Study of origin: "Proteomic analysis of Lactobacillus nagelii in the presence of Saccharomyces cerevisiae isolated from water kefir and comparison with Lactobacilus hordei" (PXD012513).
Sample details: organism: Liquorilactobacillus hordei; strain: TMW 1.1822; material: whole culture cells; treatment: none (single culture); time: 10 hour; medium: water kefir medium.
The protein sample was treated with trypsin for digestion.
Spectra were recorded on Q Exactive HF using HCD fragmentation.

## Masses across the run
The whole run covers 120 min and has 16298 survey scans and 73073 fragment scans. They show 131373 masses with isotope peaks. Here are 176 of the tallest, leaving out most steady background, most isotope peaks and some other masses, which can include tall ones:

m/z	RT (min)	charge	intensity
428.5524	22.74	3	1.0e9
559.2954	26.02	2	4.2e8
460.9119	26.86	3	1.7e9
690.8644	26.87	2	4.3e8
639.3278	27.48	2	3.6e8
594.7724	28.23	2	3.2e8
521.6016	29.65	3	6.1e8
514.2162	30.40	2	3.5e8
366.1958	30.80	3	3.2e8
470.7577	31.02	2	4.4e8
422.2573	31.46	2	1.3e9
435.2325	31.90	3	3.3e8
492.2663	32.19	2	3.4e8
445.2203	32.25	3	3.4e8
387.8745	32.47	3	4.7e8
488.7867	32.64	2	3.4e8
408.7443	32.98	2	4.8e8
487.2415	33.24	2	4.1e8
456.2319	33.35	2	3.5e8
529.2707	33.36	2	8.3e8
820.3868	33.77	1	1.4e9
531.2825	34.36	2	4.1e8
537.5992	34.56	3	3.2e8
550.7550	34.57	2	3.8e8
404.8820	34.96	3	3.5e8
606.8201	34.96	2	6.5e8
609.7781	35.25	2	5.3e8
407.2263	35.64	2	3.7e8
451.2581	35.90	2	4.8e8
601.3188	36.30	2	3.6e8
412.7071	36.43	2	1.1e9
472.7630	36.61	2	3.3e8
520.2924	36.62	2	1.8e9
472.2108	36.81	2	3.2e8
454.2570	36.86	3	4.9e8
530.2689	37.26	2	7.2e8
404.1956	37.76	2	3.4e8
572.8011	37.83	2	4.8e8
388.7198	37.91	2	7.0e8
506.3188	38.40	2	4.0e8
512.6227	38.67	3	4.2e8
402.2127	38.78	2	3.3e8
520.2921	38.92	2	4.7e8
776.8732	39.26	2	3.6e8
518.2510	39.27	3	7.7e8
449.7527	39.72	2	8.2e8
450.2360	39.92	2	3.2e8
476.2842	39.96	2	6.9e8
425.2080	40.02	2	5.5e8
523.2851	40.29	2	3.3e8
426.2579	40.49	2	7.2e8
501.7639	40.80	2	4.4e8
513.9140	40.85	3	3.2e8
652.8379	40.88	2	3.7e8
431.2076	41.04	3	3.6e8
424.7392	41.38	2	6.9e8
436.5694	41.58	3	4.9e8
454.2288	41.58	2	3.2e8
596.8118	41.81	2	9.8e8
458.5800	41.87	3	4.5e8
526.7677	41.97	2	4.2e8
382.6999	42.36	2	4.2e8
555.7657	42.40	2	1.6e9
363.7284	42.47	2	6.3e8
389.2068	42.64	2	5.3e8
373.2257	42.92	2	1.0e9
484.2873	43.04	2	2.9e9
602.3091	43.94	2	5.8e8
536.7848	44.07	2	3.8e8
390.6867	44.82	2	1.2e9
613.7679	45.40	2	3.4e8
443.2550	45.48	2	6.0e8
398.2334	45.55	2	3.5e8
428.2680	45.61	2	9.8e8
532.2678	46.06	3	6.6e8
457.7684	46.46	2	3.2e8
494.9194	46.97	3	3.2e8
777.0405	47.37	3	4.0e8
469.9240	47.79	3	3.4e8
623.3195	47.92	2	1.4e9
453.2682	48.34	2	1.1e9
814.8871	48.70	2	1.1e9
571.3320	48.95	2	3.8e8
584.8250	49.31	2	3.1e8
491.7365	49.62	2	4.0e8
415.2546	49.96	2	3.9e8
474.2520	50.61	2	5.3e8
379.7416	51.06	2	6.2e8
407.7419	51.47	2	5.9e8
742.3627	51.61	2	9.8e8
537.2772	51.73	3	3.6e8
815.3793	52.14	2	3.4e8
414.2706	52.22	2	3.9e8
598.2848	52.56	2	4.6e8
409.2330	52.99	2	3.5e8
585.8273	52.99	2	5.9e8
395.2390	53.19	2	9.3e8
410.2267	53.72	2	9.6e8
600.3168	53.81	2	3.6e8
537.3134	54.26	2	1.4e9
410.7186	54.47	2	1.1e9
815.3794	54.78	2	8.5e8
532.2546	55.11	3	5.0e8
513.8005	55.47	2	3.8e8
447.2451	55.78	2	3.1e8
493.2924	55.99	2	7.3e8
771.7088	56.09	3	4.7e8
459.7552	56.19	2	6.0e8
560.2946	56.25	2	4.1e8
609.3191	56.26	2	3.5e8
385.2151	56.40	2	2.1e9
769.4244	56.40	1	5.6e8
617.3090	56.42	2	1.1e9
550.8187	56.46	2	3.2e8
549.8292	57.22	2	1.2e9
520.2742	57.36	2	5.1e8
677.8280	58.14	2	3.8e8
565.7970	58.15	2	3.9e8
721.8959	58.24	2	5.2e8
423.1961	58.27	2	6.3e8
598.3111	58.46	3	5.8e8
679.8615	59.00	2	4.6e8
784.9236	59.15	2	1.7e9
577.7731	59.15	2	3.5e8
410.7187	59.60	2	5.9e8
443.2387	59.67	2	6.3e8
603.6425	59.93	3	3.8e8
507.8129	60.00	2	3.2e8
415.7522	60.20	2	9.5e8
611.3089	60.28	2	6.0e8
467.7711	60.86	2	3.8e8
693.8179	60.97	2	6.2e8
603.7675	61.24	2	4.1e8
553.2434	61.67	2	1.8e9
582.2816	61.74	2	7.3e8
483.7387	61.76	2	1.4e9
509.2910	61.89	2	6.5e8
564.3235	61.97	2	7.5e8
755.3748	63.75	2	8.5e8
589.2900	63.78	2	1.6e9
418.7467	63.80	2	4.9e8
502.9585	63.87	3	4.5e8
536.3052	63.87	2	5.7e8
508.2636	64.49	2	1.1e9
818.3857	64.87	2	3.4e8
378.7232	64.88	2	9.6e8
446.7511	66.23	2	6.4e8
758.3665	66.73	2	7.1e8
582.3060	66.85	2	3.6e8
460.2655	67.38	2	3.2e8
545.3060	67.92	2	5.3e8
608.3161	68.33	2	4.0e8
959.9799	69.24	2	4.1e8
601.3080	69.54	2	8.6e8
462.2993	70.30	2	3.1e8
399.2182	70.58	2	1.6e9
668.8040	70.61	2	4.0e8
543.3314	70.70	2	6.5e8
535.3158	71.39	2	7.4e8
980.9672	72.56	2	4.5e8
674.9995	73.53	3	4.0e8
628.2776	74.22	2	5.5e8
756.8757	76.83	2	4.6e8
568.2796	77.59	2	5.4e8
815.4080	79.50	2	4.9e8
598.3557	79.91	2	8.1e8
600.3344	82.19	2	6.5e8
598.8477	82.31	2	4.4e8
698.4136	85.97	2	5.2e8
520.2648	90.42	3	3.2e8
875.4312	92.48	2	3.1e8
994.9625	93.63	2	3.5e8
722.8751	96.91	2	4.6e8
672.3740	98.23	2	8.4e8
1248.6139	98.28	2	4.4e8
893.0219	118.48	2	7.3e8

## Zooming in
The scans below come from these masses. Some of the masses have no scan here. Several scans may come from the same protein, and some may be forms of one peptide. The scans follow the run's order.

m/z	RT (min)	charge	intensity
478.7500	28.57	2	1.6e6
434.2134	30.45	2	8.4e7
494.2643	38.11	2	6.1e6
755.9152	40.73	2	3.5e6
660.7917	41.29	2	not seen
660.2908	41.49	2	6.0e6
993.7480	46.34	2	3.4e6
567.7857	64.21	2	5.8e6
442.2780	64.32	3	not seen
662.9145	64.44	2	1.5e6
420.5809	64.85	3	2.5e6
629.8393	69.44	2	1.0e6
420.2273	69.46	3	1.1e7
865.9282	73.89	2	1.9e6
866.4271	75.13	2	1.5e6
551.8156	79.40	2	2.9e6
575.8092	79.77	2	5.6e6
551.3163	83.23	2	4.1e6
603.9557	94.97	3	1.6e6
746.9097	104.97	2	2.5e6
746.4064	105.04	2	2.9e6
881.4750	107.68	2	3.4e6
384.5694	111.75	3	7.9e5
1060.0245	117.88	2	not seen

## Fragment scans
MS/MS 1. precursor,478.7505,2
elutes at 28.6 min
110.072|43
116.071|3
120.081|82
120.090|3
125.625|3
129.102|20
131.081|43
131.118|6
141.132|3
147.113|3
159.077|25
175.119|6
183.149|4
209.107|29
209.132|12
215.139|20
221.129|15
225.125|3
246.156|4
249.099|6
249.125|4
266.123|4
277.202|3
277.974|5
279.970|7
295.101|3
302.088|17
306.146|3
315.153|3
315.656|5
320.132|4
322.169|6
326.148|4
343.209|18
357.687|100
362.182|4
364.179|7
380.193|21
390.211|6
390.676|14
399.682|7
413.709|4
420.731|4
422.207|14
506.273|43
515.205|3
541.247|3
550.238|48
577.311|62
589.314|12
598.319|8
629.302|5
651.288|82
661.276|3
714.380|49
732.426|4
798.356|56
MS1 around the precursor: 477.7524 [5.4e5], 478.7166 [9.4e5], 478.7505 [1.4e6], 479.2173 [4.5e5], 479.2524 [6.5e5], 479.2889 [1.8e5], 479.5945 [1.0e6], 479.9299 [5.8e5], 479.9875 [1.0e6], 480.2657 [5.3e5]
What each peak is: y2 +RA (246.156); y3 +P (343.209); y4 +Y (506.273); y5 +A (577.311); y6++ +H (357.687); y7++ +E (422.207); b3 +LEH (380.193); b2-H2O (225.125); b3-H2O (362.182); a2 (215.139); H immonium (110.072)
Potential peptides:
1. LEHAYPRA: firm, 99%
Protein: L-lactate oxidase (BSQ49_03680, A0A3S6QN66, Liquorilactobacillus hordei)
Probable second peptide in the scan: SAFTC[Carbamidomethyl]NTR [z=2] - b2 (159.077); y1 (175.119); b3 (306.146); y3 (390.211); y4 (550.238); y5 (651.288); y6 (798.356)

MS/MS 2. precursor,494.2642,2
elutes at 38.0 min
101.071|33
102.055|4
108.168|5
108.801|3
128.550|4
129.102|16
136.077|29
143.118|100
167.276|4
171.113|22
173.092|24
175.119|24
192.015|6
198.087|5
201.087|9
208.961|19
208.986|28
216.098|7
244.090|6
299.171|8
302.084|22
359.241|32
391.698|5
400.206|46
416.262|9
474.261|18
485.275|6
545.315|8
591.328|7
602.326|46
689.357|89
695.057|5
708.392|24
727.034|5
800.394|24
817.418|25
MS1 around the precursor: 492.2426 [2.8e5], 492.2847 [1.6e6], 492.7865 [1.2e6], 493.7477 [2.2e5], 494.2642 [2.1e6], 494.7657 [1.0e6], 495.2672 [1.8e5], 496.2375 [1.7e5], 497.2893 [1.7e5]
What each peak is: y1 +R (175.119); y3 +AI (359.241); y6 +GAD (602.326); y7 +S (689.357); y8 +Q (817.418); b2 +GI (171.113); b3 +Q (299.171); y8-NH3 (800.394); y8-H2O++ (400.206); a2 (143.118); internal QS-H2O (198.087); internal QS (216.098); internal GAD (244.090); Q immonium (101.071)
Potential peptides:
1. GIQSGADAIR: firm, 99%
Protein: L-lactate oxidase (BSQ49_03680, A0A3S6QN66, Liquorilactobacillus hordei)

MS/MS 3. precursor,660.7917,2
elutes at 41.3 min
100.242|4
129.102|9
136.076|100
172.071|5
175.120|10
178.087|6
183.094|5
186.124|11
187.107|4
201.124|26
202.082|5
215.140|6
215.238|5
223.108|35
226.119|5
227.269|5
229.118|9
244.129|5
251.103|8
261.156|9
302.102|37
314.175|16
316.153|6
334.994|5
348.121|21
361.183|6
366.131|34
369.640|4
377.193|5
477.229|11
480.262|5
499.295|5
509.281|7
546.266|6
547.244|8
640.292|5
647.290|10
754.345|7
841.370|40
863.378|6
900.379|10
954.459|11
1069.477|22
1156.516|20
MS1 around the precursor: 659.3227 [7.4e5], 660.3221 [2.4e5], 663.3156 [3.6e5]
What each peak is: y2 +NK (261.156); y4 +SE (477.229); y5 +Y (640.292); y6 +N (754.345); y7 +S (841.370); y8 +L (954.459); y9 +D (1069.477); y10 +S (1156.516); b2 +YS (251.103); b3 +D (366.131); y1-H2O (129.102); y2-NH3 (244.129); b3-H2O (348.121); a2 (223.108); internal LS (201.124); internal SN (202.082); internal DL (229.118); internal SDL (316.153); Y immonium (136.076)
Potential peptides:
1. YSDLSNYSENK selected as M+1: firm, 99%
Protein: NTP pyrophosphohydrolase MazG-like domain-containing protein (BSQ49_05330, A0A3S6QPR6, Liquorilactobacillus hordei)

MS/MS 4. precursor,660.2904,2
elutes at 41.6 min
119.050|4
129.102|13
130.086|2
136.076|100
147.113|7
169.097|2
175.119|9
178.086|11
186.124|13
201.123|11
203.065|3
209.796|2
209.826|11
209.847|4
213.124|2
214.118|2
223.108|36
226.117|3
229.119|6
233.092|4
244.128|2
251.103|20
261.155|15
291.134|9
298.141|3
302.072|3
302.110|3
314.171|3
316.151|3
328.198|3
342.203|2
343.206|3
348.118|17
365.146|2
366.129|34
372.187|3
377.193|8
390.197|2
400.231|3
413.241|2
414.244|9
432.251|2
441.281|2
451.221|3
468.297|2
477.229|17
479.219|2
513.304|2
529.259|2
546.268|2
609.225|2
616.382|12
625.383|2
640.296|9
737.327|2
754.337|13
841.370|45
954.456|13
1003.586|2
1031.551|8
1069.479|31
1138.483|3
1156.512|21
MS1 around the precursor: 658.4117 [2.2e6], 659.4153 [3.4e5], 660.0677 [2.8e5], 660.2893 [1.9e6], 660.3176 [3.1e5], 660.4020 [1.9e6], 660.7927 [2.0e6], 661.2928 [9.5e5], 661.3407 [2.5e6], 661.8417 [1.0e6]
What each peak is: y1 +K (147.113); y2 +N (261.155); y3 +E (390.197); y4 +S (477.229); y5 +Y (640.296); y6 +N (754.337); y7 +S (841.370); y8 +L (954.456); y9 +D (1069.479); y10 +S (1156.512); b2 +YS (251.103); b3 +D (366.129); b4 +L (479.219); y1-H2O (129.102); y1-NH3 (130.086); y2-NH3 (244.128); y3-H2O (372.187); b2-H2O (233.092); b3-H2O (348.118); a2 (223.108); a4 (451.221); internal LS (201.123); internal SD (203.065); internal DL (229.119); internal SDL-H2O (298.141); internal SDL (316.151); internal SNY (365.146); Y immonium (136.076)
Potential peptides:
1. YSDLSNYSENK: firm, 99%
Protein: NTP pyrophosphohydrolase MazG-like domain-containing protein (BSQ49_05330, A0A3S6QPR6, Liquorilactobacillus hordei)

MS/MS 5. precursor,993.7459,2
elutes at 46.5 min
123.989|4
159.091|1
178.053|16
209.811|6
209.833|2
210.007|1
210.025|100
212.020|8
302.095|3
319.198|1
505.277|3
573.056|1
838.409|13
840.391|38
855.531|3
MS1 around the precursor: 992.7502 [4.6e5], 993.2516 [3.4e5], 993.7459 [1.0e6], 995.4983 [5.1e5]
What each peak is: no assignments
Potential peptides: no confident match

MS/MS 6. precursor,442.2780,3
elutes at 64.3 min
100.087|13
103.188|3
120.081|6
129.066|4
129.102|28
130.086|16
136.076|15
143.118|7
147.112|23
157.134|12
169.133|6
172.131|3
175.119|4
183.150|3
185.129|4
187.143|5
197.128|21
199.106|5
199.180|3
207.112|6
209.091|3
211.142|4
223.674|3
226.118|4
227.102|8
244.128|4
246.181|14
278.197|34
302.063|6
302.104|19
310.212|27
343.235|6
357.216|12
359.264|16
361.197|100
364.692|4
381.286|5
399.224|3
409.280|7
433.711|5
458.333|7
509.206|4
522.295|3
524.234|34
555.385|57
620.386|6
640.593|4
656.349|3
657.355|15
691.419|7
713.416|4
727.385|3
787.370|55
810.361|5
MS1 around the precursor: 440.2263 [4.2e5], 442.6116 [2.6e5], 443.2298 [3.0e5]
What each peak is: y1 +K (147.112); y2 +V (246.181); y3 +L (359.264); y4 +V (458.333); y5 +P (555.385); y5++ (278.197); b6 (657.355); y1-H2O (129.102); y1-NH3 (130.086); a3 (343.235); internal LPV (310.212); internal PVLV (409.280)
Potential peptides:
1. IKEQTGLPVLVK: firm, 99%
Protein: L-lactate oxidase (BSQ49_03680, A0A3S6QN66, Liquorilactobacillus hordei)

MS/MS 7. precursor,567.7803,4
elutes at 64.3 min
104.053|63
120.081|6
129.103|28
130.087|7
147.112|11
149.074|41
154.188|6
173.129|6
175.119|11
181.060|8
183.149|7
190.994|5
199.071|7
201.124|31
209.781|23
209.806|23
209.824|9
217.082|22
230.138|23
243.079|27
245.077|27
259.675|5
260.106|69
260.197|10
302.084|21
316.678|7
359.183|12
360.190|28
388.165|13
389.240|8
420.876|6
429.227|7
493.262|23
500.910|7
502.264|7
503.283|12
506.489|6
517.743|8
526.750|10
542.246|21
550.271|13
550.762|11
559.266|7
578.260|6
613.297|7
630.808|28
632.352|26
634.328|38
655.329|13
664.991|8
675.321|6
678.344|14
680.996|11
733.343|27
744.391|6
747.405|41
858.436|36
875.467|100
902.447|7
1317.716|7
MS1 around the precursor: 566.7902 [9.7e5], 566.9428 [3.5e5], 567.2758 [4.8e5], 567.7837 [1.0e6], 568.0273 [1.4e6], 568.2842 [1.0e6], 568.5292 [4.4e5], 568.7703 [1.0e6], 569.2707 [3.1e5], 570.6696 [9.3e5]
What each peak is: no assignments
Potential peptides: unknown

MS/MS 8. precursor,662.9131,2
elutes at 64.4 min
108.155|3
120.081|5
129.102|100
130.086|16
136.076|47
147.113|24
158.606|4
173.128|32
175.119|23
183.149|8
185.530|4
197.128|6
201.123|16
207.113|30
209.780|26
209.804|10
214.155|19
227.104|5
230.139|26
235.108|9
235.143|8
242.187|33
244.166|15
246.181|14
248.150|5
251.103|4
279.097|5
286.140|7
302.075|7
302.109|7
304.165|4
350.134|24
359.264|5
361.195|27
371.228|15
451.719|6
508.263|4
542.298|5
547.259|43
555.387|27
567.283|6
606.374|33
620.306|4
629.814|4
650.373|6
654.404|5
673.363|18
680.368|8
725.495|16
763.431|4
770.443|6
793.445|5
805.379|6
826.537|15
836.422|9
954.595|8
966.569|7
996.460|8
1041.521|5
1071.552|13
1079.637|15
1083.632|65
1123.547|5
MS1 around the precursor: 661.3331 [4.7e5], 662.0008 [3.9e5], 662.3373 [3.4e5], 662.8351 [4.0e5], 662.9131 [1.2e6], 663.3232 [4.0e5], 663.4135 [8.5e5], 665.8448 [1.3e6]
Same neutral mass as scan 6, at another charge and at about the same time. Shared peaks include scan 6's y1, y2, y3 and y5.
What each peak is: y1 +K (147.113); y2 +V (246.181); y3 +L (359.264); y5 +PV (555.387); y7 +GL (725.495); y8 +T (826.537); y9 +Q (954.595); y10 +E (1083.632); y11++ +K (606.374); b2 +IK (242.187); b3 +E (371.228); b7 (770.443); b9 +PV (966.569); b10 +L (1079.637); y1-H2O (129.102); y1-NH3 (130.086); precursor-NH3++ (654.404)
Potential peptides:
1. IKEQTGLPVLVK: firm, 99%
Protein: L-lactate oxidase (BSQ49_03680, A0A3S6QN66, Liquorilactobacillus hordei)

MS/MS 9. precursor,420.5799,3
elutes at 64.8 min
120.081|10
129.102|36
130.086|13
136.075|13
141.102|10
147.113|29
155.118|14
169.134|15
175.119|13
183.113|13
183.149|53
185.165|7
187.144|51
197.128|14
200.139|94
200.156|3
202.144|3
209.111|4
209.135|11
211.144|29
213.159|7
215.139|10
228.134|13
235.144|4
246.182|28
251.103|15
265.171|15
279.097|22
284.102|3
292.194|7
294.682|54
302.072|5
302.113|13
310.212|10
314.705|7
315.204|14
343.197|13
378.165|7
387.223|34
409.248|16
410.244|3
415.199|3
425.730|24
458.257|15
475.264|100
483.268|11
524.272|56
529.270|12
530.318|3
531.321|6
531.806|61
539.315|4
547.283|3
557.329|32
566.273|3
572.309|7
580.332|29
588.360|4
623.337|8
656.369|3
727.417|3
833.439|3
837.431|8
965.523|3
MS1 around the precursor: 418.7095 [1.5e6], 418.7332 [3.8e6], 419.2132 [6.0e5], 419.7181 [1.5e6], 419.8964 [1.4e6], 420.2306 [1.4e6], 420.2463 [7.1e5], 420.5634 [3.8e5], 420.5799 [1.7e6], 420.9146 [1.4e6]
What each peak is: y1 +R (175.119); y5 (588.360); y5++ (294.682); y7++ +FD (425.730); y8++ +V (475.264); y9++ +I (531.806); y10++ +P (580.332); y10+++ (387.223); b2 +VP (197.128); b3 +I (310.212); a2 (169.134); internal PIVFD (572.309); F immonium (120.081)
Potential peptides:
1. VPIVFDSGIRR selected as M+1: firm, 99%
Protein: L-lactate oxidase (BSQ49_03680, A0A3S6QN66, Liquorilactobacillus hordei)

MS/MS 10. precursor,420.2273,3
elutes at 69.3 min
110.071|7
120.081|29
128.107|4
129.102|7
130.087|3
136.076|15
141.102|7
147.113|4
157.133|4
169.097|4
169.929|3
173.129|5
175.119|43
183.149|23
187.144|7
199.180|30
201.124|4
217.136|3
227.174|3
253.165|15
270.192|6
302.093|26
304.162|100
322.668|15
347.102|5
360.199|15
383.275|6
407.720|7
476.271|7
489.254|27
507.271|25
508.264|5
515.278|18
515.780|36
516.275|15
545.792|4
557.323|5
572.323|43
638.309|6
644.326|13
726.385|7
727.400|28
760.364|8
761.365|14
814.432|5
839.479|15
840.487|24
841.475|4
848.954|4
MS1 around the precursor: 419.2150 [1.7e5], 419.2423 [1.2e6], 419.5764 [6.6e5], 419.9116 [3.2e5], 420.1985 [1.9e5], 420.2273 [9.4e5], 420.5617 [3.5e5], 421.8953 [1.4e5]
What each peak is: y1 +R (175.119); y4 +GGA (360.199); y5 +F (507.271); y6 +H (644.326); y6++ (322.668); y8 +GL (814.432); y8++ (407.720); y9++ +Y (489.254); y10++ +L (545.792); b2 +AP (169.097); a2 (141.102); H immonium (110.071); F immonium (120.081); Y immonium (136.076)
Potential peptides:
1. APLYGLHFGGAR: firm, 99%
Protein: L-lactate oxidase (BSQ49_03680, A0A3S6QN66, Liquorilactobacillus hordei)

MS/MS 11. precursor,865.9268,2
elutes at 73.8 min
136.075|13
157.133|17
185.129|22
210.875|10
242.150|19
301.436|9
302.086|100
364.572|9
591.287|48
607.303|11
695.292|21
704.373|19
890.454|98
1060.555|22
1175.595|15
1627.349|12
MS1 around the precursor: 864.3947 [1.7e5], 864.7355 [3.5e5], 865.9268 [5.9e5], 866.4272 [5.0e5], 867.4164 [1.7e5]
What each peak is: y6 (591.287); y7 +I (704.373); y8 +W (890.454); y10 +GI (1060.555); y11 +D (1175.595); b2 +AI (185.129); a2 (157.133)
Potential peptides:
1. AIENGADGIWISNTGGR: good, 90%
Protein: L-lactate oxidase (BSQ49_03680, A0A3S6QN66, Liquorilactobacillus hordei)

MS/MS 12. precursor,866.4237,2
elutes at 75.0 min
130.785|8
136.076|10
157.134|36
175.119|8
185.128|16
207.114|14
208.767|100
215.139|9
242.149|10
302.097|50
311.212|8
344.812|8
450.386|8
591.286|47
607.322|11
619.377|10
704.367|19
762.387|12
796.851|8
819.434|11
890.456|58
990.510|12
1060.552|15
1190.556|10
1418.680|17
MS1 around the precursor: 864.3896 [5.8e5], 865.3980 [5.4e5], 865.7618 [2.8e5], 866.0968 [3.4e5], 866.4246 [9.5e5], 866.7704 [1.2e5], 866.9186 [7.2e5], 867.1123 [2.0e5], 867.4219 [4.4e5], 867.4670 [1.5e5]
Relative to scan 11, this peptide measures about 0.99 Da heavier. Recurring here: scan 11's b2, y6, y7 and y10.
What each peak is: y1 +R (175.119); y6 (591.286); y7 +I (704.367); y10 +GIW (1060.552); b2 +AI (185.128); a2 (157.134); internal EN[Deamidated]G (302.097)
Potential peptides:
1. AIEN[Deamidated]GADGIWISNTGGR: fair, 80%
2. AIENGADGIWISNTGGR selected as M+1: speculative, 10%
Protein: L-lactate oxidase (BSQ49_03680, A0A3S6QN66, Liquorilactobacillus hordei)

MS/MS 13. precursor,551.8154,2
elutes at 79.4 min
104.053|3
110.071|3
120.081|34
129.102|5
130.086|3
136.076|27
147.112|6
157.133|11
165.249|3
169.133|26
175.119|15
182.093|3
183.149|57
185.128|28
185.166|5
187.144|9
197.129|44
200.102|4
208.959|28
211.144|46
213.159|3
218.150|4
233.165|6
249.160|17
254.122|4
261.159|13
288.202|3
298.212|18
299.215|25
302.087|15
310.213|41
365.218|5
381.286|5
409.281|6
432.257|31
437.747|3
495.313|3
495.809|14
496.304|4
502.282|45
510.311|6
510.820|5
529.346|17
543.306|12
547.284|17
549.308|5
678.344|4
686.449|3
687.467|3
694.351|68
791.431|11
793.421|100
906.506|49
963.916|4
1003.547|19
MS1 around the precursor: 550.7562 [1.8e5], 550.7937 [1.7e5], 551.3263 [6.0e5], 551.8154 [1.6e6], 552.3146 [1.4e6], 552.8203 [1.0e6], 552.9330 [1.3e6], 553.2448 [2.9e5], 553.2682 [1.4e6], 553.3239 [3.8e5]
What each peak is: y1 +R (175.119); y2 +I (288.202); y4 +SG (432.257); y5 +D (547.284); y6 +F (694.351); y7 +V (793.421); y8 +I (906.506); y9++ +P (502.282); b2 +VP (197.129); b3 +I (310.213); b4 +V (409.281); a2 (169.133); a4 (381.286); precursor-NH3++ (543.306); internal PI-CO (183.149); internal IV-CO (185.166); internal PI (211.144); internal IV (213.159); F immonium (120.081)
Potential peptides:
1. VPIVFDSGIR: firm, 99%
Protein: L-lactate oxidase (BSQ49_03680, A0A3S6QN66, Liquorilactobacillus hordei)

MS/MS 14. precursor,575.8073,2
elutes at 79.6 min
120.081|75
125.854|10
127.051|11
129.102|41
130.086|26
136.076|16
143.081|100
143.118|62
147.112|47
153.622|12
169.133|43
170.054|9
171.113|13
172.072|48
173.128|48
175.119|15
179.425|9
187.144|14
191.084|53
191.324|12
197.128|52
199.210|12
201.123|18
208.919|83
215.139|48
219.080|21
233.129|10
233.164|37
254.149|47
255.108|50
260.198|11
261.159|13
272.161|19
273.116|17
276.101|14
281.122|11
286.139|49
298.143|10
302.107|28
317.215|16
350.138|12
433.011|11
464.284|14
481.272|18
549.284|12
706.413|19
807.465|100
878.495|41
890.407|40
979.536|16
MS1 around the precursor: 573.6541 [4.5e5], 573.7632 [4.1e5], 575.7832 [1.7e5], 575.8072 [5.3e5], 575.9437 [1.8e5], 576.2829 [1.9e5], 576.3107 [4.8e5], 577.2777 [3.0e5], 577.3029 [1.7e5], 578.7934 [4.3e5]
What each peak is: y1 +K (147.112); y2 +I (260.198); y3 +G (317.215); y4 +F (464.284); y6 +EI (706.413); y7 +T (807.465); y8 +A (878.495); y9 +T (979.536); b2 +GN (172.072); b3 +T (273.116); y1-H2O (129.102); y1-NH3 (130.086); y9-H2O++ (481.272); b3-H2O (255.108); F immonium (120.081)
Potential peptides:
1. GNTATEIFGIK: firm, 99%
Protein: L-lactate oxidase (BSQ49_03680, A0A3S6QN66, Liquorilactobacillus hordei)

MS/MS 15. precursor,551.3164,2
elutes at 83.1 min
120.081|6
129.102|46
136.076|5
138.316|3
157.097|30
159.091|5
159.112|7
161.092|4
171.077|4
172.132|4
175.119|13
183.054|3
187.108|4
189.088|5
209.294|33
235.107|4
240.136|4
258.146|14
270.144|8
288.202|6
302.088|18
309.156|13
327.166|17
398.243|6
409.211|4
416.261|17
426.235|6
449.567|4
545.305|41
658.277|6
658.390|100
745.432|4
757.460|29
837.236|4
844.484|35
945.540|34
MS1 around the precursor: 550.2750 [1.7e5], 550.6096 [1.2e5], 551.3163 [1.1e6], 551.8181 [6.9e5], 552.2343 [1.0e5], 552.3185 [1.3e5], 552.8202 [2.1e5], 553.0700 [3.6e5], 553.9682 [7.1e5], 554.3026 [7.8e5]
What each peak is: y1 +R (175.119); y2 +L (288.202); y3 +Q (416.261); y4 +E (545.305); y5 +L (658.390); y6 +V (757.460); y7 +S (844.484); y8 +T (945.540); b2 +GV (157.097); b3 +T (258.146); b3-H2O (240.136); b4-H2O (327.166); b5-H2O (426.235); a2 (129.102); internal SV-CO (159.112); internal TS-CO (161.092); internal TS-H2O (171.077); internal SV (187.108); internal TS (189.088)
Potential peptides:
1. GVTSVLEQLR: firm, 99%
Protein: L-lactate oxidase (BSQ49_03680, A0A3S6QN66, Liquorilactobacillus hordei)

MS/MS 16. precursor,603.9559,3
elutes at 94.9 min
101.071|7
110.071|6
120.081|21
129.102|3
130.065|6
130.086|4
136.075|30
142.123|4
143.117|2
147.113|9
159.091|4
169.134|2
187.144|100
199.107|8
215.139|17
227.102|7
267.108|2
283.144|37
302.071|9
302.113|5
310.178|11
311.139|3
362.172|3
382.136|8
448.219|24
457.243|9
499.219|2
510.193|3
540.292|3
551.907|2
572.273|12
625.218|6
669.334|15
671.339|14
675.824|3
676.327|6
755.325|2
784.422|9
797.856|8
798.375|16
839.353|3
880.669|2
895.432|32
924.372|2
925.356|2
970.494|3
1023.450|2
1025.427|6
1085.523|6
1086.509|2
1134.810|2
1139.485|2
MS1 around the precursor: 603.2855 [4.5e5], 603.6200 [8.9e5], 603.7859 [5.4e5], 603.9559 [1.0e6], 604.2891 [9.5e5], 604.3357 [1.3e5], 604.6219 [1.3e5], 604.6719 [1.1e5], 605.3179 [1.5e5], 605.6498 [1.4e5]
What each peak is: y1 +K (147.113); y2 +Y (310.178); y3 +F (457.243); y4 +D (572.273); y5 +V (671.339); y6 +L (784.422); y7 +W (970.494); y8 +D (1085.523); y10++ +HQ (675.824); y12++ +DE (797.856); b2 +TI (215.139); b7 (839.353); b8 +W (1025.427); y1-H2O (129.102); y1-NH3 (130.086); a2 (187.144); internal EH (267.108); internal FY-CO (283.144); internal DW (302.113); internal FY (311.139); internal VDF (362.172); internal DEH (382.136); internal DEHQ (510.193); Q immonium (101.071); H immonium (110.071); F immonium (120.081); Y immonium (136.075); W immonium (159.091); y10++ isotope (676.327)
Potential peptides:
1. TIDEHQDWLVDFYK selected as M+1: firm, 99%
Protein: NTP pyrophosphohydrolase MazG-like domain-containing protein (BSQ49_05330, A0A3S6QPR6, Liquorilactobacillus hordei)

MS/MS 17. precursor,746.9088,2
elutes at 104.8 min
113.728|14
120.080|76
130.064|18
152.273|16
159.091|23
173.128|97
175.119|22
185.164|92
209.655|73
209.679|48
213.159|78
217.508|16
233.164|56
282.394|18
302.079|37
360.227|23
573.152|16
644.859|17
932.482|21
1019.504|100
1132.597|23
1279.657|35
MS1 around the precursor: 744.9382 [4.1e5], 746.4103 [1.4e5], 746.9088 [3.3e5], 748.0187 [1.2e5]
What each peak is: y1 +R (175.119); y8 (932.482); y9 +S (1019.504); y10 +L (1132.597); y11 +F (1279.657); b2 +LV (213.159); b3 +F (360.227); a2 (185.164); F immonium (120.080)
Potential peptides:
1. LVFLSEEIGELSR selected as M+1: good, 90%
Protein: NTP pyrophosphohydrolase MazG-like domain-containing protein (BSQ49_05330, A0A3S6QPR6, Liquorilactobacillus hordei)

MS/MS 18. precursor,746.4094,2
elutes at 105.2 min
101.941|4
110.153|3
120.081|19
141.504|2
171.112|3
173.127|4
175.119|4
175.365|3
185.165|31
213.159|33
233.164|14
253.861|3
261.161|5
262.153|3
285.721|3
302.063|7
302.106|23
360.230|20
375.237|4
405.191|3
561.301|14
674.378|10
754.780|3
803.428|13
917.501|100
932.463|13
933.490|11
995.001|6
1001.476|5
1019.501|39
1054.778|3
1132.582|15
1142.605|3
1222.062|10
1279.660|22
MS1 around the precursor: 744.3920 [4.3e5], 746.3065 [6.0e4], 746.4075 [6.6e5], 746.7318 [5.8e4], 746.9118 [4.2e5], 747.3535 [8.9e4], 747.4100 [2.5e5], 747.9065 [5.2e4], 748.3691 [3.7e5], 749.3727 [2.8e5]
What each peak is: y1 +R (175.119); y2 +S (262.153); y3 +L (375.237); y5 +GE (561.301); y6 +I (674.378); y7 +E (803.428); y8 +E (932.463); y9 +S (1019.501); y10 +L (1132.582); y11 +F (1279.660); b2 +LV (213.159); b3 +F (360.230); y9-H2O (1001.476); a2 (185.165); internal IG (171.112); internal FL-CO (233.164); internal FL (261.161); F immonium (120.081)
Potential peptides:
1. LVFLSEEIGELSR: firm, 99%
Protein: NTP pyrophosphohydrolase MazG-like domain-containing protein (BSQ49_05330, A0A3S6QPR6, Liquorilactobacillus hordei)

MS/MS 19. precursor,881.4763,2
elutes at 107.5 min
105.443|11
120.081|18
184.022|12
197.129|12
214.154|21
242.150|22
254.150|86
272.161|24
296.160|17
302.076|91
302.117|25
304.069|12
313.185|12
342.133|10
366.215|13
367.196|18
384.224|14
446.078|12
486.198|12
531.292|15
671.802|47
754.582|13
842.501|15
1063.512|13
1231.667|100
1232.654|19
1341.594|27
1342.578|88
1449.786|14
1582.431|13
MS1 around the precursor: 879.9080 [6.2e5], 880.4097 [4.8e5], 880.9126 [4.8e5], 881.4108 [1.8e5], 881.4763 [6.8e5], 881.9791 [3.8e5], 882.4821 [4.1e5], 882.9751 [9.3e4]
What each peak is: y8 (842.501); y11 +PEY (1231.667); y13 +AF (1449.786); b2 +QL (242.150); b3 +A (313.185); b4 +A (384.224); b5 +F (531.292); b3-NH3 (296.160); b4-H2O (366.215); b4-NH3 (367.196); a2 (214.154); F immonium (120.081)
Potential peptides:
1. QLAAFPEYPSGLDILK: good, 90%
Protein: L-lactate oxidase (BSQ49_03680, A0A3S6QN66, Liquorilactobacillus hordei)

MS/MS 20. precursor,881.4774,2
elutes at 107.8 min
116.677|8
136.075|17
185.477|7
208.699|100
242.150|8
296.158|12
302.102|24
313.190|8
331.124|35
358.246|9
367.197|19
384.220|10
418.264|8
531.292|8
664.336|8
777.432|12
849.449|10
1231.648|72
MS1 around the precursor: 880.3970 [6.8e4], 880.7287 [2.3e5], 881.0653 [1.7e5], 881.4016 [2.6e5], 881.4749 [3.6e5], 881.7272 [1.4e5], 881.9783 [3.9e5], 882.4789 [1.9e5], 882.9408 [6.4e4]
The same precursor as scan 19 and at about the same time. The peaks in common include scan 19's b2, b3, b4, b5 and y11.
What each peak is: y11 (1231.648); b2 +QL (242.150); b3 +A (313.190); b4 +A (384.220); b5 +F (531.292); b3-NH3 (296.158); b4-NH3 (367.197); Y immonium (136.075)
Potential peptides:
1. QLAAFPEYPSGLDILK: good, 90%
Protein: L-lactate oxidase (BSQ49_03680, A0A3S6QN66, Liquorilactobacillus hordei)

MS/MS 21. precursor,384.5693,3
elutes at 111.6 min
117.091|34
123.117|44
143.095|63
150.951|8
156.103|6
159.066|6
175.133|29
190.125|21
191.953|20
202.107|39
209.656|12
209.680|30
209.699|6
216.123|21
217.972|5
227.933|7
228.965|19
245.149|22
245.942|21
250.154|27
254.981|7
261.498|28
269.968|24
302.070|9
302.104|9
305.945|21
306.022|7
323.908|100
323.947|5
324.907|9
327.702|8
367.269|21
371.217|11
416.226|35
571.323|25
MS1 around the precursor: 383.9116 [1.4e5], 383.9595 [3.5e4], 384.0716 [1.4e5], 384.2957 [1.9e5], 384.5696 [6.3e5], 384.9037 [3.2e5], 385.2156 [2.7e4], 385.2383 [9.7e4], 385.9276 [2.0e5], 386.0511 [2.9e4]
What each peak is: no assignments
Potential peptides: no reliable match

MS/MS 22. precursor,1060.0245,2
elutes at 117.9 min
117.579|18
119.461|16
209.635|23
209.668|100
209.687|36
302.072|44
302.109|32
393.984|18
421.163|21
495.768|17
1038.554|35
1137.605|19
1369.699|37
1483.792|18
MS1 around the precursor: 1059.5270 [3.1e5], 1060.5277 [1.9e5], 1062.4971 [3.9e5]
What each peak is: y9 (1038.554); y10 +V (1137.605); y12 +MT (1369.699); b4 (421.163)
Potential peptides:
1. GTFDAGSLMTVSTFSNELLK selected as M+1: tentative, 60%
Protein: L-lactate oxidase (BSQ49_03680, A0A3S6QN66, Liquorilactobacillus hordei), if the peptide is right

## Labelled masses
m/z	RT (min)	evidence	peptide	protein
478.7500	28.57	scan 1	LEHAYPRA	L-lactate oxidase (A0A3S6QN66)
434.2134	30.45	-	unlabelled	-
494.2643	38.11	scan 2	GIQSGADAIR	L-lactate oxidase (A0A3S6QN66)
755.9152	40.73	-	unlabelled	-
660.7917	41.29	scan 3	YSDLSNYSENK selected as M+1	NTP pyrophosphohydrolase MazG-like domain-containing protein (A0A3S6QPR6)
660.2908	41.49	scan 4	YSDLSNYSENK	NTP pyrophosphohydrolase MazG-like domain-containing protein (A0A3S6QPR6)
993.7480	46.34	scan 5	unlabelled	-
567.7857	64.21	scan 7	unlabelled	-
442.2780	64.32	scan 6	IKEQTGLPVLVK	L-lactate oxidase (A0A3S6QN66)
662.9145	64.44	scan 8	IKEQTGLPVLVK	L-lactate oxidase (A0A3S6QN66)
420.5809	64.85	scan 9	VPIVFDSGIRR selected as M+1	L-lactate oxidase (A0A3S6QN66)
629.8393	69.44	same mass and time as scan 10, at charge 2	APLYGLHFGGAR	L-lactate oxidase (A0A3S6QN66)
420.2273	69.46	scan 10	APLYGLHFGGAR	L-lactate oxidase (A0A3S6QN66)
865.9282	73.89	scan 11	AIENGADGIWISNTGGR	L-lactate oxidase (A0A3S6QN66)
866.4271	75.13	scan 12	AIEN[Deamidated]GADGIWISNTGGR (uncertain)	L-lactate oxidase (A0A3S6QN66)
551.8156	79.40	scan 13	VPIVFDSGIR	L-lactate oxidase (A0A3S6QN66)
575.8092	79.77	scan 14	GNTATEIFGIK	L-lactate oxidase (A0A3S6QN66)
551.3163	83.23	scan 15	GVTSVLEQLR	L-lactate oxidase (A0A3S6QN66)
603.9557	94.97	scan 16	TIDEHQDWLVDFYK selected as M+1	NTP pyrophosphohydrolase MazG-like domain-containing protein (A0A3S6QPR6)
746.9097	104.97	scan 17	LVFLSEEIGELSR selected as M+1	NTP pyrophosphohydrolase MazG-like domain-containing protein (A0A3S6QPR6)
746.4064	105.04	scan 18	LVFLSEEIGELSR	NTP pyrophosphohydrolase MazG-like domain-containing protein (A0A3S6QPR6)
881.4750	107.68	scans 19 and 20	QLAAFPEYPSGLDILK	L-lactate oxidase (A0A3S6QN66)
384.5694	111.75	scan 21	unlabelled	-
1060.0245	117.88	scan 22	GTFDAGSLMTVSTFSNELLK selected as M+1 (uncertain)	L-lactate oxidase (A0A3S6QN66), if the peptide is right

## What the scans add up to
- Scans 1, 2, 6, 8, 9, 10, 11, 12, 13, 14, 15, 19 and 20: 10 peptides of L-lactate oxidase (BSQ49_03680, A0A3S6QN66, Liquorilactobacillus hordei). These scans cover residues 75-85, 200-215, 231-269, 292-302, 322-343 and 367-374 of its 374 residues. Scan 22 may belong here too.
- Scans 3, 4, 16, 17 and 18: 3 peptides of NTP pyrophosphohydrolase MazG-like domain-containing protein (BSQ49_05330, A0A3S6QPR6, Liquorilactobacillus hordei). These scans cover residues 2-15, 28-40 and 89-99 of its 107 residues.